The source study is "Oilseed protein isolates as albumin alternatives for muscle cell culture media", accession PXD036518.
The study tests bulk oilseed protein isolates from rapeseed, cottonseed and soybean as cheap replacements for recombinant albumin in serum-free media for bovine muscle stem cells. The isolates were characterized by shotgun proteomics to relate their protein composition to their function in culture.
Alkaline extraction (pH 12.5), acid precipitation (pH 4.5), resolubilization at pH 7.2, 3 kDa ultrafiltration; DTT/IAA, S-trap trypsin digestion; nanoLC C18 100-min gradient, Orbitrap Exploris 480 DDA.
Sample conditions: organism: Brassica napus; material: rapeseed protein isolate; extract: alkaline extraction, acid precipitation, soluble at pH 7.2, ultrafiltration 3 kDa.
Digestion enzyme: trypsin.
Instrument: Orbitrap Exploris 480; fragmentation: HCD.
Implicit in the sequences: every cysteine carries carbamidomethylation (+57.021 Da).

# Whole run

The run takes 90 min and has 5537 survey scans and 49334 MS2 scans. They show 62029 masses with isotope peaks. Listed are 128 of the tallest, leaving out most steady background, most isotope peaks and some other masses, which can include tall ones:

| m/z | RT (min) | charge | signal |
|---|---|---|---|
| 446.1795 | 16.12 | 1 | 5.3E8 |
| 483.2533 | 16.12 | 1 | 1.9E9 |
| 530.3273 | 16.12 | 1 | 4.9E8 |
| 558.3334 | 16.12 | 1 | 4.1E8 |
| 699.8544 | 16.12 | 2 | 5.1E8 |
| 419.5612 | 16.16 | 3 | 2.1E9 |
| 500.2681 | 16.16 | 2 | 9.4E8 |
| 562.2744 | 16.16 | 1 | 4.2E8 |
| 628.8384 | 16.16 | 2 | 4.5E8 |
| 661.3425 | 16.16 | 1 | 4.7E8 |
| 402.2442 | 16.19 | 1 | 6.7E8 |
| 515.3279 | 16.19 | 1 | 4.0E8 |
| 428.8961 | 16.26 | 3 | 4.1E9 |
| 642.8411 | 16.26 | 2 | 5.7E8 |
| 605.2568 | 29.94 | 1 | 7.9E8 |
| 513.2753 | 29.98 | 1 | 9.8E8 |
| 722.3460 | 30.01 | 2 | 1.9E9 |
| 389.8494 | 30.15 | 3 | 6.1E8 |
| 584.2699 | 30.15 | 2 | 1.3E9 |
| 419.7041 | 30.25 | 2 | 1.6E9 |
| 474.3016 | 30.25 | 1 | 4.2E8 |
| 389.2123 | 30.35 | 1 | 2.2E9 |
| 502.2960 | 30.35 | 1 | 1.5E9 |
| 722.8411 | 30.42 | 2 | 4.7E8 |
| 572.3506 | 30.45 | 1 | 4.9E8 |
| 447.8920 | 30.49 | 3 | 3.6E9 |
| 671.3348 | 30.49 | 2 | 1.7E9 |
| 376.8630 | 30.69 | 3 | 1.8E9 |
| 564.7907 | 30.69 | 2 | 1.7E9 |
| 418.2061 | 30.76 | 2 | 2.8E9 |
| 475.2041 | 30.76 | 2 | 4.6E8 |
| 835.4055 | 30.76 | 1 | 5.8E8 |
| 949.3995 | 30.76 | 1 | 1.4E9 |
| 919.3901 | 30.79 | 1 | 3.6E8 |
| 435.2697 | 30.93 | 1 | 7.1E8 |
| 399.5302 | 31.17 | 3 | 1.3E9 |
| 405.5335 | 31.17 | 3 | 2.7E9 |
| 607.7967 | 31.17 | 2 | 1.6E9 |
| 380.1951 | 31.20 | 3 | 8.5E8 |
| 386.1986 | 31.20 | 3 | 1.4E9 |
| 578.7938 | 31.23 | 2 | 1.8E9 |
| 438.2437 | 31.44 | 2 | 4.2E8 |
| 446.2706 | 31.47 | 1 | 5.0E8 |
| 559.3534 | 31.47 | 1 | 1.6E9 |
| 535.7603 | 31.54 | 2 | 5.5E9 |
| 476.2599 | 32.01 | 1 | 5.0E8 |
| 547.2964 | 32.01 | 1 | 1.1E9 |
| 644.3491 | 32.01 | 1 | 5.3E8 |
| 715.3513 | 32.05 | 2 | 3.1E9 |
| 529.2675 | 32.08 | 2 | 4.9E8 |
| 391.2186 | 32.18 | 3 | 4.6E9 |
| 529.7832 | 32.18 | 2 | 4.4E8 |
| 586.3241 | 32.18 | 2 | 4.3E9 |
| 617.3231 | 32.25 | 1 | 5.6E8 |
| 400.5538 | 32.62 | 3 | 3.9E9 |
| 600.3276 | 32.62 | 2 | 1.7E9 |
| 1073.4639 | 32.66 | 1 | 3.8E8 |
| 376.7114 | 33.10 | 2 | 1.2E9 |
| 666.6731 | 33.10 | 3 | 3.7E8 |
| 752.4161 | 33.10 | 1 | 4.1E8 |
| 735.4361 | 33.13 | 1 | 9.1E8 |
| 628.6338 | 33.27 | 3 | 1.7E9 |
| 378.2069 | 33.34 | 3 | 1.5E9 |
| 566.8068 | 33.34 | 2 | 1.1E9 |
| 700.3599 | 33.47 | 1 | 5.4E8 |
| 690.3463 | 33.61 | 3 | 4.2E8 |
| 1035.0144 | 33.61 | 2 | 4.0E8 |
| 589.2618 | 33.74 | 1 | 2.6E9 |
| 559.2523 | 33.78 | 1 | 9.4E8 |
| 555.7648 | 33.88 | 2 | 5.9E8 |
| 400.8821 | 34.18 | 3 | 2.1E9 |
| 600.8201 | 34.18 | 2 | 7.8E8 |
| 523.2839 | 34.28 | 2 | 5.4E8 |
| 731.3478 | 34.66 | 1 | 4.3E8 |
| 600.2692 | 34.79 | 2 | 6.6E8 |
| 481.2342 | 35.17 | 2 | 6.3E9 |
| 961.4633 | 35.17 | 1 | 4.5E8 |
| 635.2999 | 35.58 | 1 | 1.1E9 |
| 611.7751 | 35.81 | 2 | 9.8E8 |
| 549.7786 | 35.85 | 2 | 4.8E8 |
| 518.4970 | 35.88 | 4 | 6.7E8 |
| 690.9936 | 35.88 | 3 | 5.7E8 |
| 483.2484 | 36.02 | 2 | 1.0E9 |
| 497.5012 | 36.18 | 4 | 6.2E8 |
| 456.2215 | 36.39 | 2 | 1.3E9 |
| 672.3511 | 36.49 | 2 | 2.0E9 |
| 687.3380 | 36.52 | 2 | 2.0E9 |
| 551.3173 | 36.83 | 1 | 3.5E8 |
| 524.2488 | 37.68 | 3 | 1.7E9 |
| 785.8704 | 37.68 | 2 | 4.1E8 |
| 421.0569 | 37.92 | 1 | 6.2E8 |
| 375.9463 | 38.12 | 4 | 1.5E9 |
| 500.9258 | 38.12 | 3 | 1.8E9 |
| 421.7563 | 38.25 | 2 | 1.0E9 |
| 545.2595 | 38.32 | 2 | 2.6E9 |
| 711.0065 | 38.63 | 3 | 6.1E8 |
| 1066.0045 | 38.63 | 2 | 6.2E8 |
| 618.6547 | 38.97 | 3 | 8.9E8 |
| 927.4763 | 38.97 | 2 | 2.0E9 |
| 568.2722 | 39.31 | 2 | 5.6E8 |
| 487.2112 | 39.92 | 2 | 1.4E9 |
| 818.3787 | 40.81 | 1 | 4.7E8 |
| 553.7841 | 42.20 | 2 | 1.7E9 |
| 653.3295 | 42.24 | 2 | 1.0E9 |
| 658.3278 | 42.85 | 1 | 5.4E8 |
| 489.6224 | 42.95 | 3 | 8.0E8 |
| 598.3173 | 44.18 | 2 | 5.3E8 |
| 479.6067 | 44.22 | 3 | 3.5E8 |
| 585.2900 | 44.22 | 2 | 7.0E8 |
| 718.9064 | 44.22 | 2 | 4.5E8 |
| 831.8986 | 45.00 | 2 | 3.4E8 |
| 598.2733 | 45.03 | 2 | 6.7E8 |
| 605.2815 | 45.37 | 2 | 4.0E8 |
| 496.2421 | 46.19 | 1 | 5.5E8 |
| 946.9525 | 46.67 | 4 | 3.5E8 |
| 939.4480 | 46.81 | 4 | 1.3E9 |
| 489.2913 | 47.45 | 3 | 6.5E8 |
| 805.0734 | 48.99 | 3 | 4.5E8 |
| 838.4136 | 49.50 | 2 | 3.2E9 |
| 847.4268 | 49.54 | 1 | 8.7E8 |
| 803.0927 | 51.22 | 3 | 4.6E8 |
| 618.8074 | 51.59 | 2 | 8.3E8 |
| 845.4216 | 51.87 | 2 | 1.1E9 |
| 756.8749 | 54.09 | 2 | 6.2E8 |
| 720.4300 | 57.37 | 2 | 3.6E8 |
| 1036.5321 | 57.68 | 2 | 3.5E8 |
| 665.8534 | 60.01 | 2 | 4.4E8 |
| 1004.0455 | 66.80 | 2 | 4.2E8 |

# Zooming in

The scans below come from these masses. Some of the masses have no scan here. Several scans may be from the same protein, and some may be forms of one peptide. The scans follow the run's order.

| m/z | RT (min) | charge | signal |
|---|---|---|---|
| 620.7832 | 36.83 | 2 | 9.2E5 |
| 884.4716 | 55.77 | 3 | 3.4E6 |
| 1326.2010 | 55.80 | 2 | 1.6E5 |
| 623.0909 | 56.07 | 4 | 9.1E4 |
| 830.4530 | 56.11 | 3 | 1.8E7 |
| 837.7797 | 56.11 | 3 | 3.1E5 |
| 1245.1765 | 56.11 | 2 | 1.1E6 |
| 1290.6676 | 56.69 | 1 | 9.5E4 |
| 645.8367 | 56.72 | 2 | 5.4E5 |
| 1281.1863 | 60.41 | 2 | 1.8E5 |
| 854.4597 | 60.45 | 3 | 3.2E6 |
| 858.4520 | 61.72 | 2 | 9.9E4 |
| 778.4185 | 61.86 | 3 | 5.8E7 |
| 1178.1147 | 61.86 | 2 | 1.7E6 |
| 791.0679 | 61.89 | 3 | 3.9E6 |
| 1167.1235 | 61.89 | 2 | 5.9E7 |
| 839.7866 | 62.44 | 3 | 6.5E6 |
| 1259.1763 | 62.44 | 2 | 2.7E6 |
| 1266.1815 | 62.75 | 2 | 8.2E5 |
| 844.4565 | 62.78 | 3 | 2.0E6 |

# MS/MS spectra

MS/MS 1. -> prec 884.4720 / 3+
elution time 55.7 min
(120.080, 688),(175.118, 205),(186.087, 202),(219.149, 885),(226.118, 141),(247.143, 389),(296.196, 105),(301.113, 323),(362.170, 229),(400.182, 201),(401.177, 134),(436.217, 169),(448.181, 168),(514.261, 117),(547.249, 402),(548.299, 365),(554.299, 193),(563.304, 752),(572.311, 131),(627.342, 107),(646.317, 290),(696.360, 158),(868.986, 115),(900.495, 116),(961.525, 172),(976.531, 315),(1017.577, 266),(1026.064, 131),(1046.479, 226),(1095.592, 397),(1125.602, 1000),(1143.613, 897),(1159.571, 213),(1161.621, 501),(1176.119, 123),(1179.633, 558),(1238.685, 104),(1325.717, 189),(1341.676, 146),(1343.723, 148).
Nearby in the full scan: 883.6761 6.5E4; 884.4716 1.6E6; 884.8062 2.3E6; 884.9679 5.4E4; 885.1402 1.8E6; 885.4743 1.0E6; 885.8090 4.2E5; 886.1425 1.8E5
Proposed peptide: VFDGQVSQGQLLSIPQGFSVVK[Hex]R
How sure: weak
Also possible: nothing close
From: Cruciferin (CRUA, P11090) (or a close relative), if the peptide is right
What each peak is:
m/z 120.080: immonium F
m/z 175.118: y1
m/z 186.087: int. GQ
m/z 219.149: a2
m/z 226.118: int. PQ
m/z 247.143: b2
m/z 301.113: int. DGQ
m/z 362.170: b3
m/z 400.182: int. DGQV
m/z 401.177: b4-H2O
m/z 448.181: int. FDGQ
m/z 547.249: b5
m/z 646.317: b6
m/z 1046.479: b10
m/z 1159.571: b11
m/z 1161.621: y9-H2O
m/z 1179.633: y9
m/z 1341.676: b13-H2O

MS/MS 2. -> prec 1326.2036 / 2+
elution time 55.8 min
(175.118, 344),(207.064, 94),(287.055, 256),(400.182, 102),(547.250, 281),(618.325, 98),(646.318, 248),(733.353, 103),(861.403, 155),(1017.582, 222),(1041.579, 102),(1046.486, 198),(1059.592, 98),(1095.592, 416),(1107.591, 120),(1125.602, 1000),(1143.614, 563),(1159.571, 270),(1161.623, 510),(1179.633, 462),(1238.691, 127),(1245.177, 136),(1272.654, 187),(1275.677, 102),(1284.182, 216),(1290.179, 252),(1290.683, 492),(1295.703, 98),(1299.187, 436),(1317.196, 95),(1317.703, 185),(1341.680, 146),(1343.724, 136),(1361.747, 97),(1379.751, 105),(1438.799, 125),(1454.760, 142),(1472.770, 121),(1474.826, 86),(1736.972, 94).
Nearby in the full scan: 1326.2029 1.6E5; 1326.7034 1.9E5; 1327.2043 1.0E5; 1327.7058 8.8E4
Proposed peptide: not identified

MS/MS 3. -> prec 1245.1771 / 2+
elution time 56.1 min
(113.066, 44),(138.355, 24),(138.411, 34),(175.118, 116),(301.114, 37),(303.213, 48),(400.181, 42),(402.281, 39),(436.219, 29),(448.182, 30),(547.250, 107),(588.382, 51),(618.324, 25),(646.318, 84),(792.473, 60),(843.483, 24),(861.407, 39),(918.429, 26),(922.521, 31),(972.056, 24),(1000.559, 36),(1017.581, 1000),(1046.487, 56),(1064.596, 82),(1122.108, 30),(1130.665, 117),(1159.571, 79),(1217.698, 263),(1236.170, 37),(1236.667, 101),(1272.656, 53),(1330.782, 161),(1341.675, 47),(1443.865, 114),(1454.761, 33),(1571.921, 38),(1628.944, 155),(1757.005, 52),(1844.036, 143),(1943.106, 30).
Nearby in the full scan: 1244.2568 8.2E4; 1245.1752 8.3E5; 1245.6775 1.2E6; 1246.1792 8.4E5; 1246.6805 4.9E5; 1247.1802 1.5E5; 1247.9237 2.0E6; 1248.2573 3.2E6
Proposed peptide: VFDGQVSQGQLLSIPQGFSVVKR
How sure: very strong
Also possible: nothing close
From: Cruciferin (CRUA, P11090) (or a close relative)
What each peak is:
m/z 175.118: y1
m/z 301.114: int. DGQ
m/z 303.213: y2
m/z 400.181: int. DGQV
m/z 402.281: y3
m/z 448.182: int. FDGQ
m/z 547.250: b5
m/z 588.382: y5
m/z 618.324: a6
m/z 646.318: b6
m/z 792.473: y7
m/z 861.407: b8
m/z 918.429: b9
m/z 922.521: y17++
m/z 972.056: y18++
m/z 1000.559: y9-NH3
m/z 1017.581: y9
m/z 1046.487: b10
m/z 1064.596: y20++
m/z 1122.108: y21++
m/z 1130.665: y10
m/z 1159.571: b11
m/z 1217.698: y11
m/z 1236.170: precursor-H2O++
m/z 1236.667: precursor-NH3++
m/z 1272.656: b12
m/z 1330.782: y12
m/z 1341.675: b13-H2O
m/z 1443.865: y13
m/z 1454.761: b14-H2O
m/z 1571.921: y14
m/z 1628.944: y15
m/z 1757.005: y16
m/z 1844.036: y17
m/z 1943.106: y18

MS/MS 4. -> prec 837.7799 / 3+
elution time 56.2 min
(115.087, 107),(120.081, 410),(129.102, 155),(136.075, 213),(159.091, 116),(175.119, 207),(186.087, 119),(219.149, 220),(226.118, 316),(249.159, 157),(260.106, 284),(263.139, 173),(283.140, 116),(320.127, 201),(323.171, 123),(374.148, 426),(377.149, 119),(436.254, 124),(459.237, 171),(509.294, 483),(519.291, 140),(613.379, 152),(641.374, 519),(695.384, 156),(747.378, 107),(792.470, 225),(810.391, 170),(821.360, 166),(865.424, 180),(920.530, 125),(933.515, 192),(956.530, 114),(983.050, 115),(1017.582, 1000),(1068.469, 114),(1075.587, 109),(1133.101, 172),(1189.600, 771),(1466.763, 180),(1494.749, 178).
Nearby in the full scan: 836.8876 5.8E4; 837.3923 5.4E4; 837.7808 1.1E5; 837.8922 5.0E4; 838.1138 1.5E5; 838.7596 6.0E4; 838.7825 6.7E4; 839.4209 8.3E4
Proposed peptide: unassigned

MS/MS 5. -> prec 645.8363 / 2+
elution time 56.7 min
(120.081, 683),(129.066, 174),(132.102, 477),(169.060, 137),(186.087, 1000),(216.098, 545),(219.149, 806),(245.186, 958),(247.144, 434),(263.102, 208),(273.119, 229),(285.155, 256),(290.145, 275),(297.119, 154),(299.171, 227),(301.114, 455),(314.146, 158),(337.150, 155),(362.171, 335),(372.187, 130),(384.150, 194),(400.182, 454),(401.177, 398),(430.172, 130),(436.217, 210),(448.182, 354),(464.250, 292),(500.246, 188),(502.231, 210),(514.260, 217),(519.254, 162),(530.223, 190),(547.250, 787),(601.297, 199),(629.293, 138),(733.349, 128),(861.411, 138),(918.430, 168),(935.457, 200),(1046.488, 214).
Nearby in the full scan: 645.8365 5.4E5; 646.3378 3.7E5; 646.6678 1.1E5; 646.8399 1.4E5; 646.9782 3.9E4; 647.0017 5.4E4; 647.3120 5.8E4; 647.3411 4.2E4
Against scan 3, the neutral mass is about 1198.68 Da lighter. The peaks in common include scan 3's b5, b8, b9 and b10. Shifted by that mass: that scan's y12 to 132.102 (y1 here), y13 to 245.186 (y2 here).
Proposed peptide: VFDGQVSQGQLL
How sure: very strong
Also possible: nothing close
From: Cruciferin (CRUA, P11090) (or a close relative)
What each peak is:
m/z 120.081: immonium F
m/z 132.102: y1
m/z 186.087: int. GQ
m/z 216.098: int. SQ
m/z 219.149: a2
m/z 245.186: y2
m/z 247.144: b2
m/z 263.102: int. FD
m/z 273.119: int. SQG
m/z 285.155: int. GQV
m/z 299.171: int. GQL
m/z 301.114: int. DGQ
m/z 314.146: int. QGQ
m/z 362.171: b3
m/z 372.187: int. GQVS
m/z 400.182: int. DGQV
m/z 401.177: b4-H2O
m/z 448.182: int. FDGQ
m/z 519.254: a5
m/z 530.223: b5-NH3
m/z 547.250: b5
m/z 629.293: b6-NH3
m/z 733.349: b7
m/z 861.411: b8
m/z 918.430: b9
m/z 1046.488: b10

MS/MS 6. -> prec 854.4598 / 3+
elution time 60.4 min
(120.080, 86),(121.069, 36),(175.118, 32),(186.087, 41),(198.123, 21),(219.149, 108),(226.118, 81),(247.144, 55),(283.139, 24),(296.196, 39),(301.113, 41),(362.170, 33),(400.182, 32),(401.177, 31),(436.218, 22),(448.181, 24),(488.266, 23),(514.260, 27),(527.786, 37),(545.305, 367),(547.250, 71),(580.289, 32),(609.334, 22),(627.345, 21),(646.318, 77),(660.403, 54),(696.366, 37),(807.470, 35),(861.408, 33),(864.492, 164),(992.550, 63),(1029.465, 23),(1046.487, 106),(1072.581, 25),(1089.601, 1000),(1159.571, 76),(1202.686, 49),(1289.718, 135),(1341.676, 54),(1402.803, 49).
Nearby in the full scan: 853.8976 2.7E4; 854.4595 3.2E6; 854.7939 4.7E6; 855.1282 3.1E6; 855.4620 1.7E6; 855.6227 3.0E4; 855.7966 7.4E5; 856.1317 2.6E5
Against scan 3, this peptide measures about 72.02 Da heavier. Shared peaks include scan 3's b5, b6, b8, b10, b11 and y1. Moved by the same mass: scan 3's y5 to 660.403, y7 to 864.492, y9 to 1089.601, y10 to 1202.686, y11 to 1289.718.
Proposed peptide: VFDGQVSQGQLLSIPQGFSVVK[Lactyl]R
How sure: moderate
Also possible: nothing close
From: Cruciferin (CRUA, P11090) (or a close relative), if the peptide is right
What each peak is:
m/z 120.080: immonium F
m/z 175.118: y1
m/z 186.087: int. GQ
m/z 198.123: int. PQ-CO
m/z 219.149: a2
m/z 226.118: int. PQ
m/z 247.144: b2
m/z 283.139: int. PQG
m/z 301.113: int. DGQ
m/z 362.170: b3
m/z 400.182: int. DGQV
m/z 401.177: b4-H2O
m/z 448.181: int. FDGQ
m/z 488.266: y8-NH3++
m/z 545.305: y9++
m/z 547.250: b5
m/z 646.318: b6
m/z 660.403: y5
m/z 807.470: y6
m/z 861.408: b8
m/z 864.492: y7
m/z 992.550: y8
m/z 1029.465: b10-NH3
m/z 1046.487: b10
m/z 1072.581: y9-NH3
m/z 1089.601: y9
m/z 1159.571: b11
m/z 1202.686: y10
m/z 1289.718: y11
m/z 1341.676: b13-H2O
m/z 1402.803: y12

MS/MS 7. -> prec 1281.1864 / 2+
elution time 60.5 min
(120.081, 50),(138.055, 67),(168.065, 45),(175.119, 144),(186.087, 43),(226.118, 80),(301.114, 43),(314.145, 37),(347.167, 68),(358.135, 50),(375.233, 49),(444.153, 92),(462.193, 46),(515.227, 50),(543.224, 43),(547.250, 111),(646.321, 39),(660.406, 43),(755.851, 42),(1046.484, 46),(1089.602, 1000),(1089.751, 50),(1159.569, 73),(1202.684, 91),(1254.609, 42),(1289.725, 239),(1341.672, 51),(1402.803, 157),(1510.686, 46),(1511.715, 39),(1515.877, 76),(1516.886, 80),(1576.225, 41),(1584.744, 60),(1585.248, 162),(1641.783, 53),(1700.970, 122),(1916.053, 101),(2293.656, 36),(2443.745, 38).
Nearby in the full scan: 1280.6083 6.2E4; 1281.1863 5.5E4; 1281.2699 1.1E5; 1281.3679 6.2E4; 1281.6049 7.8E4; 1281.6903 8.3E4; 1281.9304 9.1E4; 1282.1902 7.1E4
Relative to scan 3, the neutral mass is about 72.02 Da heavier. The peaks in common include that scan's b5, b6, b10, b11 and y1. Shifted by that mass: scan 3's y2 to 375.233, y5 to 660.406, y9 to 1089.602, y10 to 1202.684, y11 to 1289.725.
Proposed peptide: VFDGQVSQGQLLSIPQGFSVVK[Lactyl]R
How sure: moderate
Also possible: nothing close
From: Cruciferin (CRUA, P11090) (or a close relative), if the peptide is right
What each peak is:
m/z 120.081: immonium F
m/z 175.119: y1
m/z 186.087: int. GQ
m/z 226.118: int. PQ
m/z 301.114: int. DGQ
m/z 314.145: int. QGQ
m/z 375.233: y2
m/z 547.250: b5
m/z 646.321: b6
m/z 660.406: y5
m/z 1046.484: b10
m/z 1089.602: y9
m/z 1159.569: b11
m/z 1202.684: y10
m/z 1289.725: y11
m/z 1341.672: b13-H2O
m/z 1402.803: y12
m/z 1515.877: y13
m/z 1516.886: y13 isotope
m/z 1700.970: y15
m/z 1916.053: y17

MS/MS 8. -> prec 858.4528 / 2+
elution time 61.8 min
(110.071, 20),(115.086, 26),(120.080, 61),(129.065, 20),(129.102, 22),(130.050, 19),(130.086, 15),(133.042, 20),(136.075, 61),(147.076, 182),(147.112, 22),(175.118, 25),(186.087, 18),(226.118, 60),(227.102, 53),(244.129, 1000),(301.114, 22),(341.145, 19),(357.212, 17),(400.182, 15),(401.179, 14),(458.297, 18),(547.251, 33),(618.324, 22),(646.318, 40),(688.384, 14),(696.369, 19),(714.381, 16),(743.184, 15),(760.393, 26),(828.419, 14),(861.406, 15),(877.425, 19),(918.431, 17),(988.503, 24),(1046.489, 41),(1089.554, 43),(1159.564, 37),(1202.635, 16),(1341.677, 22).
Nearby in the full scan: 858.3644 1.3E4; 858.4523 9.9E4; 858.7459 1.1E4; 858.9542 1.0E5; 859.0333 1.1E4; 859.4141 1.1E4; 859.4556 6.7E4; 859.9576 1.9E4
Against scan 5, the neutral mass is about 425.23 Da heavier. Recurring here: that scan's b5, b8, b9 and b10.
Proposed peptide: VFDGQVSQGQLLSIPQ
How sure: very strong
Also possible: nothing close
From: Cruciferin (CRUA, P11090) (or a close relative)
What each peak is:
m/z 120.080: immonium F
m/z 129.065: y1-H2O
m/z 130.050: y1-NH3
m/z 147.076: y1
m/z 186.087: int. GQ
m/z 226.118: y2-H2O
m/z 227.102: y2-NH3
m/z 244.129: y2
m/z 301.114: int. DGQ
m/z 357.212: y3
m/z 400.182: int. DGQV
m/z 401.179: b4-H2O
m/z 547.251: b5
m/z 618.324: a6
m/z 646.318: b6
m/z 861.406: b8
m/z 918.431: b9
m/z 1046.489: b10
m/z 1159.564: b11
m/z 1341.677: b13-H2O

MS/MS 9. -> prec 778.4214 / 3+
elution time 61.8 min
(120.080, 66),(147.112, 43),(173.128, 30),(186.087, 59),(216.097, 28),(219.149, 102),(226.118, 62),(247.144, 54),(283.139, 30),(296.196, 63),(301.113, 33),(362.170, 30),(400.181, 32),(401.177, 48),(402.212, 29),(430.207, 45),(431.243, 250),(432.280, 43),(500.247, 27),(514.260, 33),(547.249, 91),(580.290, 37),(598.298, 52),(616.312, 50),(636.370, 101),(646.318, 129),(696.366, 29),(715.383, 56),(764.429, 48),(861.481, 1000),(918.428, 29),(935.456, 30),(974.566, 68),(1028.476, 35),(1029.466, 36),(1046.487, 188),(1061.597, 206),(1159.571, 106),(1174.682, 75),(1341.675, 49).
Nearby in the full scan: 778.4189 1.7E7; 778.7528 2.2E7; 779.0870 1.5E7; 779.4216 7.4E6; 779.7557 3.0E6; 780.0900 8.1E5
Relative to scan 3, this peptide measures about 156.10 Da lighter. Shared peaks include that scan's b5, b6, b9, b10 and b11. Shifted by that mass: scan 3's y2 to 147.112 (y1 here), y5 to 432.280 (y4 here), y7 to 636.370 (y6 here), y9 to 861.481 (y8 here), y10 to 974.566 (y9 here).
Proposed peptide: VFDGQVSQGQLLSIPQGFSVVK
How sure: very strong
Also possible: nothing close
From: Cruciferin (CRUA, P11090) (or a close relative)
What each peak is:
m/z 120.080: immonium F
m/z 147.112: y1
m/z 173.128: y3++
m/z 186.087: int. GQ
m/z 216.097: int. SQ
m/z 219.149: a2
m/z 226.118: int. PQ
m/z 247.144: b2
m/z 283.139: int. PQG
m/z 301.113: int. DGQ
m/z 362.170: b3
m/z 400.181: int. DGQV
m/z 401.177: b4-H2O
m/z 430.207: int. PQGF
m/z 431.243: y8++
m/z 432.280: y4
m/z 547.249: b5
m/z 636.370: y6
m/z 646.318: b6
m/z 764.429: y7
m/z 861.481: y8
m/z 918.428: b9
m/z 974.566: y9
m/z 1028.476: b10-H2O
m/z 1029.466: b10-NH3
m/z 1046.487: b10
m/z 1061.597: y10
m/z 1159.571: b11
m/z 1174.682: y11
m/z 1341.675: b13-H2O

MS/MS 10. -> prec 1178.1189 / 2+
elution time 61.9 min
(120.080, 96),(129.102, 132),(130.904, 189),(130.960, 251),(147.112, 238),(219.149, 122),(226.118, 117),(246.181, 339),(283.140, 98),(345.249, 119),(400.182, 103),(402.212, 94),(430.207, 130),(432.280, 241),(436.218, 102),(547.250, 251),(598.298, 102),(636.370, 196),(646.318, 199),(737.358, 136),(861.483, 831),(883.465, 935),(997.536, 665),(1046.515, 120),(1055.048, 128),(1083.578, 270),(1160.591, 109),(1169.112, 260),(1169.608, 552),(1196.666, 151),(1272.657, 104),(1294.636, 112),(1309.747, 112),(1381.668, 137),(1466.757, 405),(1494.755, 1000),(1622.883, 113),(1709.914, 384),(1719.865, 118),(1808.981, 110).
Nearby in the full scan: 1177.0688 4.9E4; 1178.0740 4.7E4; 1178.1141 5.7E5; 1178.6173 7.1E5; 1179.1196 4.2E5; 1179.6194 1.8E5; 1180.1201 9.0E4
Proposed peptide: unassigned

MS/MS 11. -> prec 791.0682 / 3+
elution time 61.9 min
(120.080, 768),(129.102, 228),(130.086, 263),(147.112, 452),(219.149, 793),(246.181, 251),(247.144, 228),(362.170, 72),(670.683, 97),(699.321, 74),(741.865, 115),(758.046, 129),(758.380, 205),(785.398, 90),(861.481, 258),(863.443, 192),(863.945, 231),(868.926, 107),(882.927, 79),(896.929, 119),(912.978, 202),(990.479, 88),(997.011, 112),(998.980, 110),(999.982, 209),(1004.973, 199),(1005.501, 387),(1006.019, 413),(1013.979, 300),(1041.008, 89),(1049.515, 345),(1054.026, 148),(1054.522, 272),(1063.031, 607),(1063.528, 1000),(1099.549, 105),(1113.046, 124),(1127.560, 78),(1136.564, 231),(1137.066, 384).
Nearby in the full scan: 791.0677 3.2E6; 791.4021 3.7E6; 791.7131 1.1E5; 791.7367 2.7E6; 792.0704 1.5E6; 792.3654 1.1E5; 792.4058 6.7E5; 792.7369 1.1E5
Proposed peptide: no peptide assigned

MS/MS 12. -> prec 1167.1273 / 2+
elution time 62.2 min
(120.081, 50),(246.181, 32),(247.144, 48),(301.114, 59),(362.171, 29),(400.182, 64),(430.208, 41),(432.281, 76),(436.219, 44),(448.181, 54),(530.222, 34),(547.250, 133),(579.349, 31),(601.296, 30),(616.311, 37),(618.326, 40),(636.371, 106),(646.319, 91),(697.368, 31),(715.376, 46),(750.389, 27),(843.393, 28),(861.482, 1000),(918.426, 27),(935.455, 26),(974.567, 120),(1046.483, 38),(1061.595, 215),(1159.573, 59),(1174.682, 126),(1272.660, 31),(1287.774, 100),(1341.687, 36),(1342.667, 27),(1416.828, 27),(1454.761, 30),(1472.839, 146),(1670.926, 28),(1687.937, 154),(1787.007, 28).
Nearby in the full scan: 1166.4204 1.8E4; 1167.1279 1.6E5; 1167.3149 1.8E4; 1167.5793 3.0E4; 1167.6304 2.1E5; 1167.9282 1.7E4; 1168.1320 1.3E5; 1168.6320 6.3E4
Same neutral mass as scan 9, at another charge and at about the same time. Recurring here: scan 9's b10, b11, y4, y6, y8, y9, y10 and y11.
Proposed peptide: VFDGQVSQGQLLSIPQGFSVVK
How sure: very strong
Also possible: nothing close
From: Cruciferin (CRUA, P11090) (or a close relative)
What each peak is:
m/z 120.081: immonium F
m/z 246.181: y2
m/z 247.144: b2
m/z 301.114: int. DGQ
m/z 362.171: b3
m/z 400.182: int. DGQV
m/z 430.208: int. PQGF
m/z 432.281: y4
m/z 448.181: int. FDGQ
m/z 530.222: b5-NH3
m/z 547.250: b5
m/z 579.349: y5
m/z 616.311: int. PQGFSV
m/z 618.326: a6
m/z 636.371: y6
m/z 646.319: b6
m/z 843.393: b8-H2O
m/z 861.482: y8
m/z 918.426: b9
m/z 974.567: y9
m/z 1046.483: b10
m/z 1061.595: y10
m/z 1159.573: b11
m/z 1174.682: y11
m/z 1272.660: b12
m/z 1287.774: y12
m/z 1341.687: b13-H2O
m/z 1342.667: b13-NH3
m/z 1454.761: b14-H2O
m/z 1472.839: y14
m/z 1687.937: y16
m/z 1787.007: y17

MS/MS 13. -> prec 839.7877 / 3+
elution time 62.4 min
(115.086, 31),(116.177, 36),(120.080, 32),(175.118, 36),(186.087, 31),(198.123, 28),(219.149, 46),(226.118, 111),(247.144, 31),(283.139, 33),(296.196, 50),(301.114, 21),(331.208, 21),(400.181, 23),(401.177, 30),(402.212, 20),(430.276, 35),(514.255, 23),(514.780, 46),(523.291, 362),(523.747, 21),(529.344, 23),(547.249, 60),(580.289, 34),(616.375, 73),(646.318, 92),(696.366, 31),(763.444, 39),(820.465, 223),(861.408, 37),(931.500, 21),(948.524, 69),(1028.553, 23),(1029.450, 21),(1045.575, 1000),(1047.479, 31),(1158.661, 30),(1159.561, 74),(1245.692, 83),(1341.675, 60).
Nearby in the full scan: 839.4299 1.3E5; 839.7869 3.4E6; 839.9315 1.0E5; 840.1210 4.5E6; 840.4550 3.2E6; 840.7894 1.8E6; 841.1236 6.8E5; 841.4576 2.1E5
Compared with scan 3, this peptide measures about 28.00 Da heavier. Shared peaks include scan 3's b5, b6, b8, b11 and y1. Moved by the same mass: that scan's y2 to 331.208, y3 to 430.276, y5 to 616.375, y7 to 820.465, y9 to 1045.575.
Proposed peptide: VFDGQVSQGQLLSIPQGFSVVK[Formyl]R
How sure: strong
Also possible: nothing close
From: Cruciferin (CRUA, P11090) (or a close relative)
What each peak is:
m/z 120.080: immonium F
m/z 175.118: y1
m/z 186.087: int. GQ
m/z 198.123: int. PQ-CO
m/z 219.149: a2
m/z 226.118: int. PQ
m/z 247.144: b2
m/z 283.139: int. PQG
m/z 301.114: int. DGQ
m/z 331.208: y2
m/z 400.181: int. DGQV
m/z 401.177: b4-H2O
m/z 430.276: y3
m/z 514.780: y9-NH3++
m/z 523.291: y9++
m/z 529.344: y4
m/z 547.249: b5
m/z 616.375: y5
m/z 646.318: b6
m/z 763.444: y6
m/z 820.465: y7
m/z 861.408: b8
m/z 931.500: y8-NH3
m/z 948.524: y8
m/z 1028.553: y9-NH3
m/z 1045.575: y9
m/z 1158.661: y10
m/z 1159.561: b11
m/z 1245.692: y11
m/z 1341.675: b13-H2O

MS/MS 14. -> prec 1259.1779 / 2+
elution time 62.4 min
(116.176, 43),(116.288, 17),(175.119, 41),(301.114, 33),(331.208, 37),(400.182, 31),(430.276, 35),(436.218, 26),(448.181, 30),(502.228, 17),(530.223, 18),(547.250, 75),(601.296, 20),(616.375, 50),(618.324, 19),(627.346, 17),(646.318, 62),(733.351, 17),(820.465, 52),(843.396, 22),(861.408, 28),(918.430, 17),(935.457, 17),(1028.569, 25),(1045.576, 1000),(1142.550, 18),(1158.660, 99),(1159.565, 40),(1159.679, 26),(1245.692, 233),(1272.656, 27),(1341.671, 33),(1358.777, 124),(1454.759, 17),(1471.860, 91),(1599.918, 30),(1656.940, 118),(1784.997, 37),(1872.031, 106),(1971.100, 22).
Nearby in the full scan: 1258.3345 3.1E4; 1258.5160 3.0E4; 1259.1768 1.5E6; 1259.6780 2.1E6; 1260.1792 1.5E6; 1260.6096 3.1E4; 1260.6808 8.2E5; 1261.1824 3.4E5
Same neutral mass as scan 13, at another charge and at about the same time. The peaks in common include that scan's y1, y2, y3, y5, y7, y9, y10 and y11.
Proposed peptide: VFDGQVSQGQLLSIPQGFSVVK[Formyl]R
How sure: strong
Also possible: nothing close
From: Cruciferin (CRUA, P11090) (or a close relative)
What each peak is:
m/z 175.119: y1
m/z 301.114: int. DGQ
m/z 331.208: y2
m/z 400.182: int. DGQV
m/z 430.276: y3
m/z 448.181: int. FDGQ
m/z 530.223: b5-NH3
m/z 547.250: b5
m/z 616.375: y5
m/z 618.324: a6
m/z 646.318: b6
m/z 733.351: b7
m/z 820.465: y7
m/z 843.396: b8-H2O
m/z 861.408: b8
m/z 918.430: b9
m/z 1045.576: y9
m/z 1142.550: b11-NH3
m/z 1158.660: y10
m/z 1159.565: b11
m/z 1245.692: y11
m/z 1272.656: b12
m/z 1341.671: b13-H2O
m/z 1358.777: y12
m/z 1454.759: b14-H2O
m/z 1471.860: y13
m/z 1599.918: y14
m/z 1656.940: y15
m/z 1784.997: y16
m/z 1872.031: y17
m/z 1971.100: y18

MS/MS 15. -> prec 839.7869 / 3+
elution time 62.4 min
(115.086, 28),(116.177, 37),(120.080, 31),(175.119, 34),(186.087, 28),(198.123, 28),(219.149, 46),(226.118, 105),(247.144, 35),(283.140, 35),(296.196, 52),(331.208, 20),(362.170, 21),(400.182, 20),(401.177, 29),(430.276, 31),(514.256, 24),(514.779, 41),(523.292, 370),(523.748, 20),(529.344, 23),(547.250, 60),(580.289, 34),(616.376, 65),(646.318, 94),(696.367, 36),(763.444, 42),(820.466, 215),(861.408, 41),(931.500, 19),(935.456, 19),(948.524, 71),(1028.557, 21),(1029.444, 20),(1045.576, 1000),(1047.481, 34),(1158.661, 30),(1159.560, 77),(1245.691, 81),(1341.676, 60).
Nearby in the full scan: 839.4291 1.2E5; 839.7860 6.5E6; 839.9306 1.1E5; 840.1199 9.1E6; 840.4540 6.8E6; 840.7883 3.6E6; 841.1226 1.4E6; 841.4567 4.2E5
The same neutral mass as scan 14, at another charge and at about the same time. Recurring here: that scan's y1, y2, y3, y5, y7, y9, y10 and y11.
Proposed peptide: VFDGQVSQGQLLSIPQGFSVVK[Formyl]R
How sure: strong
Also possible: nothing close
From: Cruciferin (CRUA, P11090) (or a close relative)
What each peak is:
m/z 120.080: immonium F
m/z 175.119: y1
m/z 186.087: int. GQ
m/z 198.123: int. PQ-CO
m/z 219.149: a2
m/z 226.118: int. PQ
m/z 247.144: b2
m/z 283.140: int. PQG
m/z 331.208: y2
m/z 362.170: b3
m/z 400.182: int. DGQV
m/z 401.177: b4-H2O
m/z 430.276: y3
m/z 514.779: y9-NH3++
m/z 523.292: y9++
m/z 529.344: y4
m/z 547.250: b5
m/z 616.376: y5
m/z 646.318: b6
m/z 763.444: y6
m/z 820.466: y7
m/z 861.408: b8
m/z 931.500: y8-NH3
m/z 948.524: y8
m/z 1028.557: y9-NH3
m/z 1045.576: y9
m/z 1158.661: y10
m/z 1245.691: y11
m/z 1341.676: b13-H2O

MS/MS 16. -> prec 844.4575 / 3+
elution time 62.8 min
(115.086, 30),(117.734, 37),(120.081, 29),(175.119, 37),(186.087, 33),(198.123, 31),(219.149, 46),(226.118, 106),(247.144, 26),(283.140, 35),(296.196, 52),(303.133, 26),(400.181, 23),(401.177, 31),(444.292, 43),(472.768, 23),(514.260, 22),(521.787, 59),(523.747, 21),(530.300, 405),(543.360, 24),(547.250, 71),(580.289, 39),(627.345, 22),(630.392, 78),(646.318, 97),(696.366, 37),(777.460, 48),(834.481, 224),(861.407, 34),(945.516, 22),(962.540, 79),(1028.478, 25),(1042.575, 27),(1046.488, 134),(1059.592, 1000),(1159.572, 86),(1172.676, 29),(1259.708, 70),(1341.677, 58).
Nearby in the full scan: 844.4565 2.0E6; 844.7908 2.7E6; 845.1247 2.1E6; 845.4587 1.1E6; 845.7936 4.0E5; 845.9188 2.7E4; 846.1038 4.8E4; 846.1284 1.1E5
Against scan 3, the neutral mass is about 42.01 Da heavier. The peaks in common include that scan's b5, b6, b8, b10, b11 and y1. Moved by the same mass: scan 3's y3 to 444.292, y5 to 630.392, y7 to 834.481, y9 to 1059.592, y10 to 1172.676.
Proposed peptide: VFDGQVSQGQLLSIPQGFSVVK[Acetyl]R
How sure: strong
Also possible: nothing close
From: Cruciferin (CRUA, P11090) (or a close relative)
What each peak is:
m/z 120.081: immonium F
m/z 175.119: y1
m/z 186.087: int. GQ
m/z 198.123: int. PQ-CO
m/z 219.149: a2
m/z 226.118: int. PQ
m/z 247.144: b2
m/z 283.140: int. PQG
m/z 400.181: int. DGQV
m/z 401.177: b4-H2O
m/z 444.292: y3
m/z 472.768: y8-H2O++
m/z 521.787: y9-NH3++
m/z 530.300: y9++
m/z 543.360: y4
m/z 547.250: b5
m/z 630.392: y5
m/z 646.318: b6
m/z 777.460: y6
m/z 834.481: y7
m/z 861.407: b8
m/z 945.516: y8-NH3
m/z 962.540: y8
m/z 1028.478: b10-H2O
m/z 1042.575: y9-NH3
m/z 1046.488: b10
m/z 1059.592: y9
m/z 1159.572: b11
m/z 1172.676: y10
m/z 1259.708: y11
m/z 1341.677: b13-H2O

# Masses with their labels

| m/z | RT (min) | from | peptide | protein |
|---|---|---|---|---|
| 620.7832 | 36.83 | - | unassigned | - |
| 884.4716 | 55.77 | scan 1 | VFDGQVSQGQLLSIPQGFSVVK[Hex]R (only a guess) | CRUA (or a close relative), if the peptide is right |
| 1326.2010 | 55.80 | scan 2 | unassigned | - |
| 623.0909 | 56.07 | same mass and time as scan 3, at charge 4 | VFDGQVSQGQLLSIPQGFSVVKR | CRUA (or a close relative) |
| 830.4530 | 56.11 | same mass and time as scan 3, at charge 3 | VFDGQVSQGQLLSIPQGFSVVKR | CRUA (or a close relative) |
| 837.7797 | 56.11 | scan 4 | unassigned | - |
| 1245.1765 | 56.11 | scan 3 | VFDGQVSQGQLLSIPQGFSVVKR | CRUA (or a close relative) |
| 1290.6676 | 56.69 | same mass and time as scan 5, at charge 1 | VFDGQVSQGQLL | CRUA (or a close relative) |
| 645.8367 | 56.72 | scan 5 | VFDGQVSQGQLL | CRUA (or a close relative) |
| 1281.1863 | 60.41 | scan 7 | VFDGQVSQGQLLSIPQGFSVVK[Lactyl]R (uncertain) | CRUA (or a close relative), if the peptide is right |
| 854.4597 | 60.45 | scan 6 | VFDGQVSQGQLLSIPQGFSVVK[Lactyl]R (uncertain) | CRUA (or a close relative), if the peptide is right |
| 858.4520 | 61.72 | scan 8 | VFDGQVSQGQLLSIPQ | CRUA (or a close relative) |
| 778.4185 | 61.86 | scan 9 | VFDGQVSQGQLLSIPQGFSVVK | CRUA (or a close relative) |
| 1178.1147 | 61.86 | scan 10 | unassigned | - |
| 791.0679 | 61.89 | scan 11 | unassigned | - |
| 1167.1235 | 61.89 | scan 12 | VFDGQVSQGQLLSIPQGFSVVK | CRUA (or a close relative) |
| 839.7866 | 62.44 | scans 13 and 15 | VFDGQVSQGQLLSIPQGFSVVK[Formyl]R | CRUA (or a close relative) |
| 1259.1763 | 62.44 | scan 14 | VFDGQVSQGQLLSIPQGFSVVK[Formyl]R | CRUA (or a close relative) |
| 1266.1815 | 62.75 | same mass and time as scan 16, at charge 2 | VFDGQVSQGQLLSIPQGFSVVK[Acetyl]R | CRUA (or a close relative) |
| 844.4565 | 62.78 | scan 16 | VFDGQVSQGQLLSIPQGFSVVK[Acetyl]R | CRUA (or a close relative) |

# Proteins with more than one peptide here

- Scans 3, 5, 8, 9, 12, 13, 14, 15 and 16: 4 peptides of Cruciferin (CRUA, P11090). These scans cover residues 389-411 of its 488 residues. Each could also come from a close relative. Scans 1, 6 and 7 may belong here too.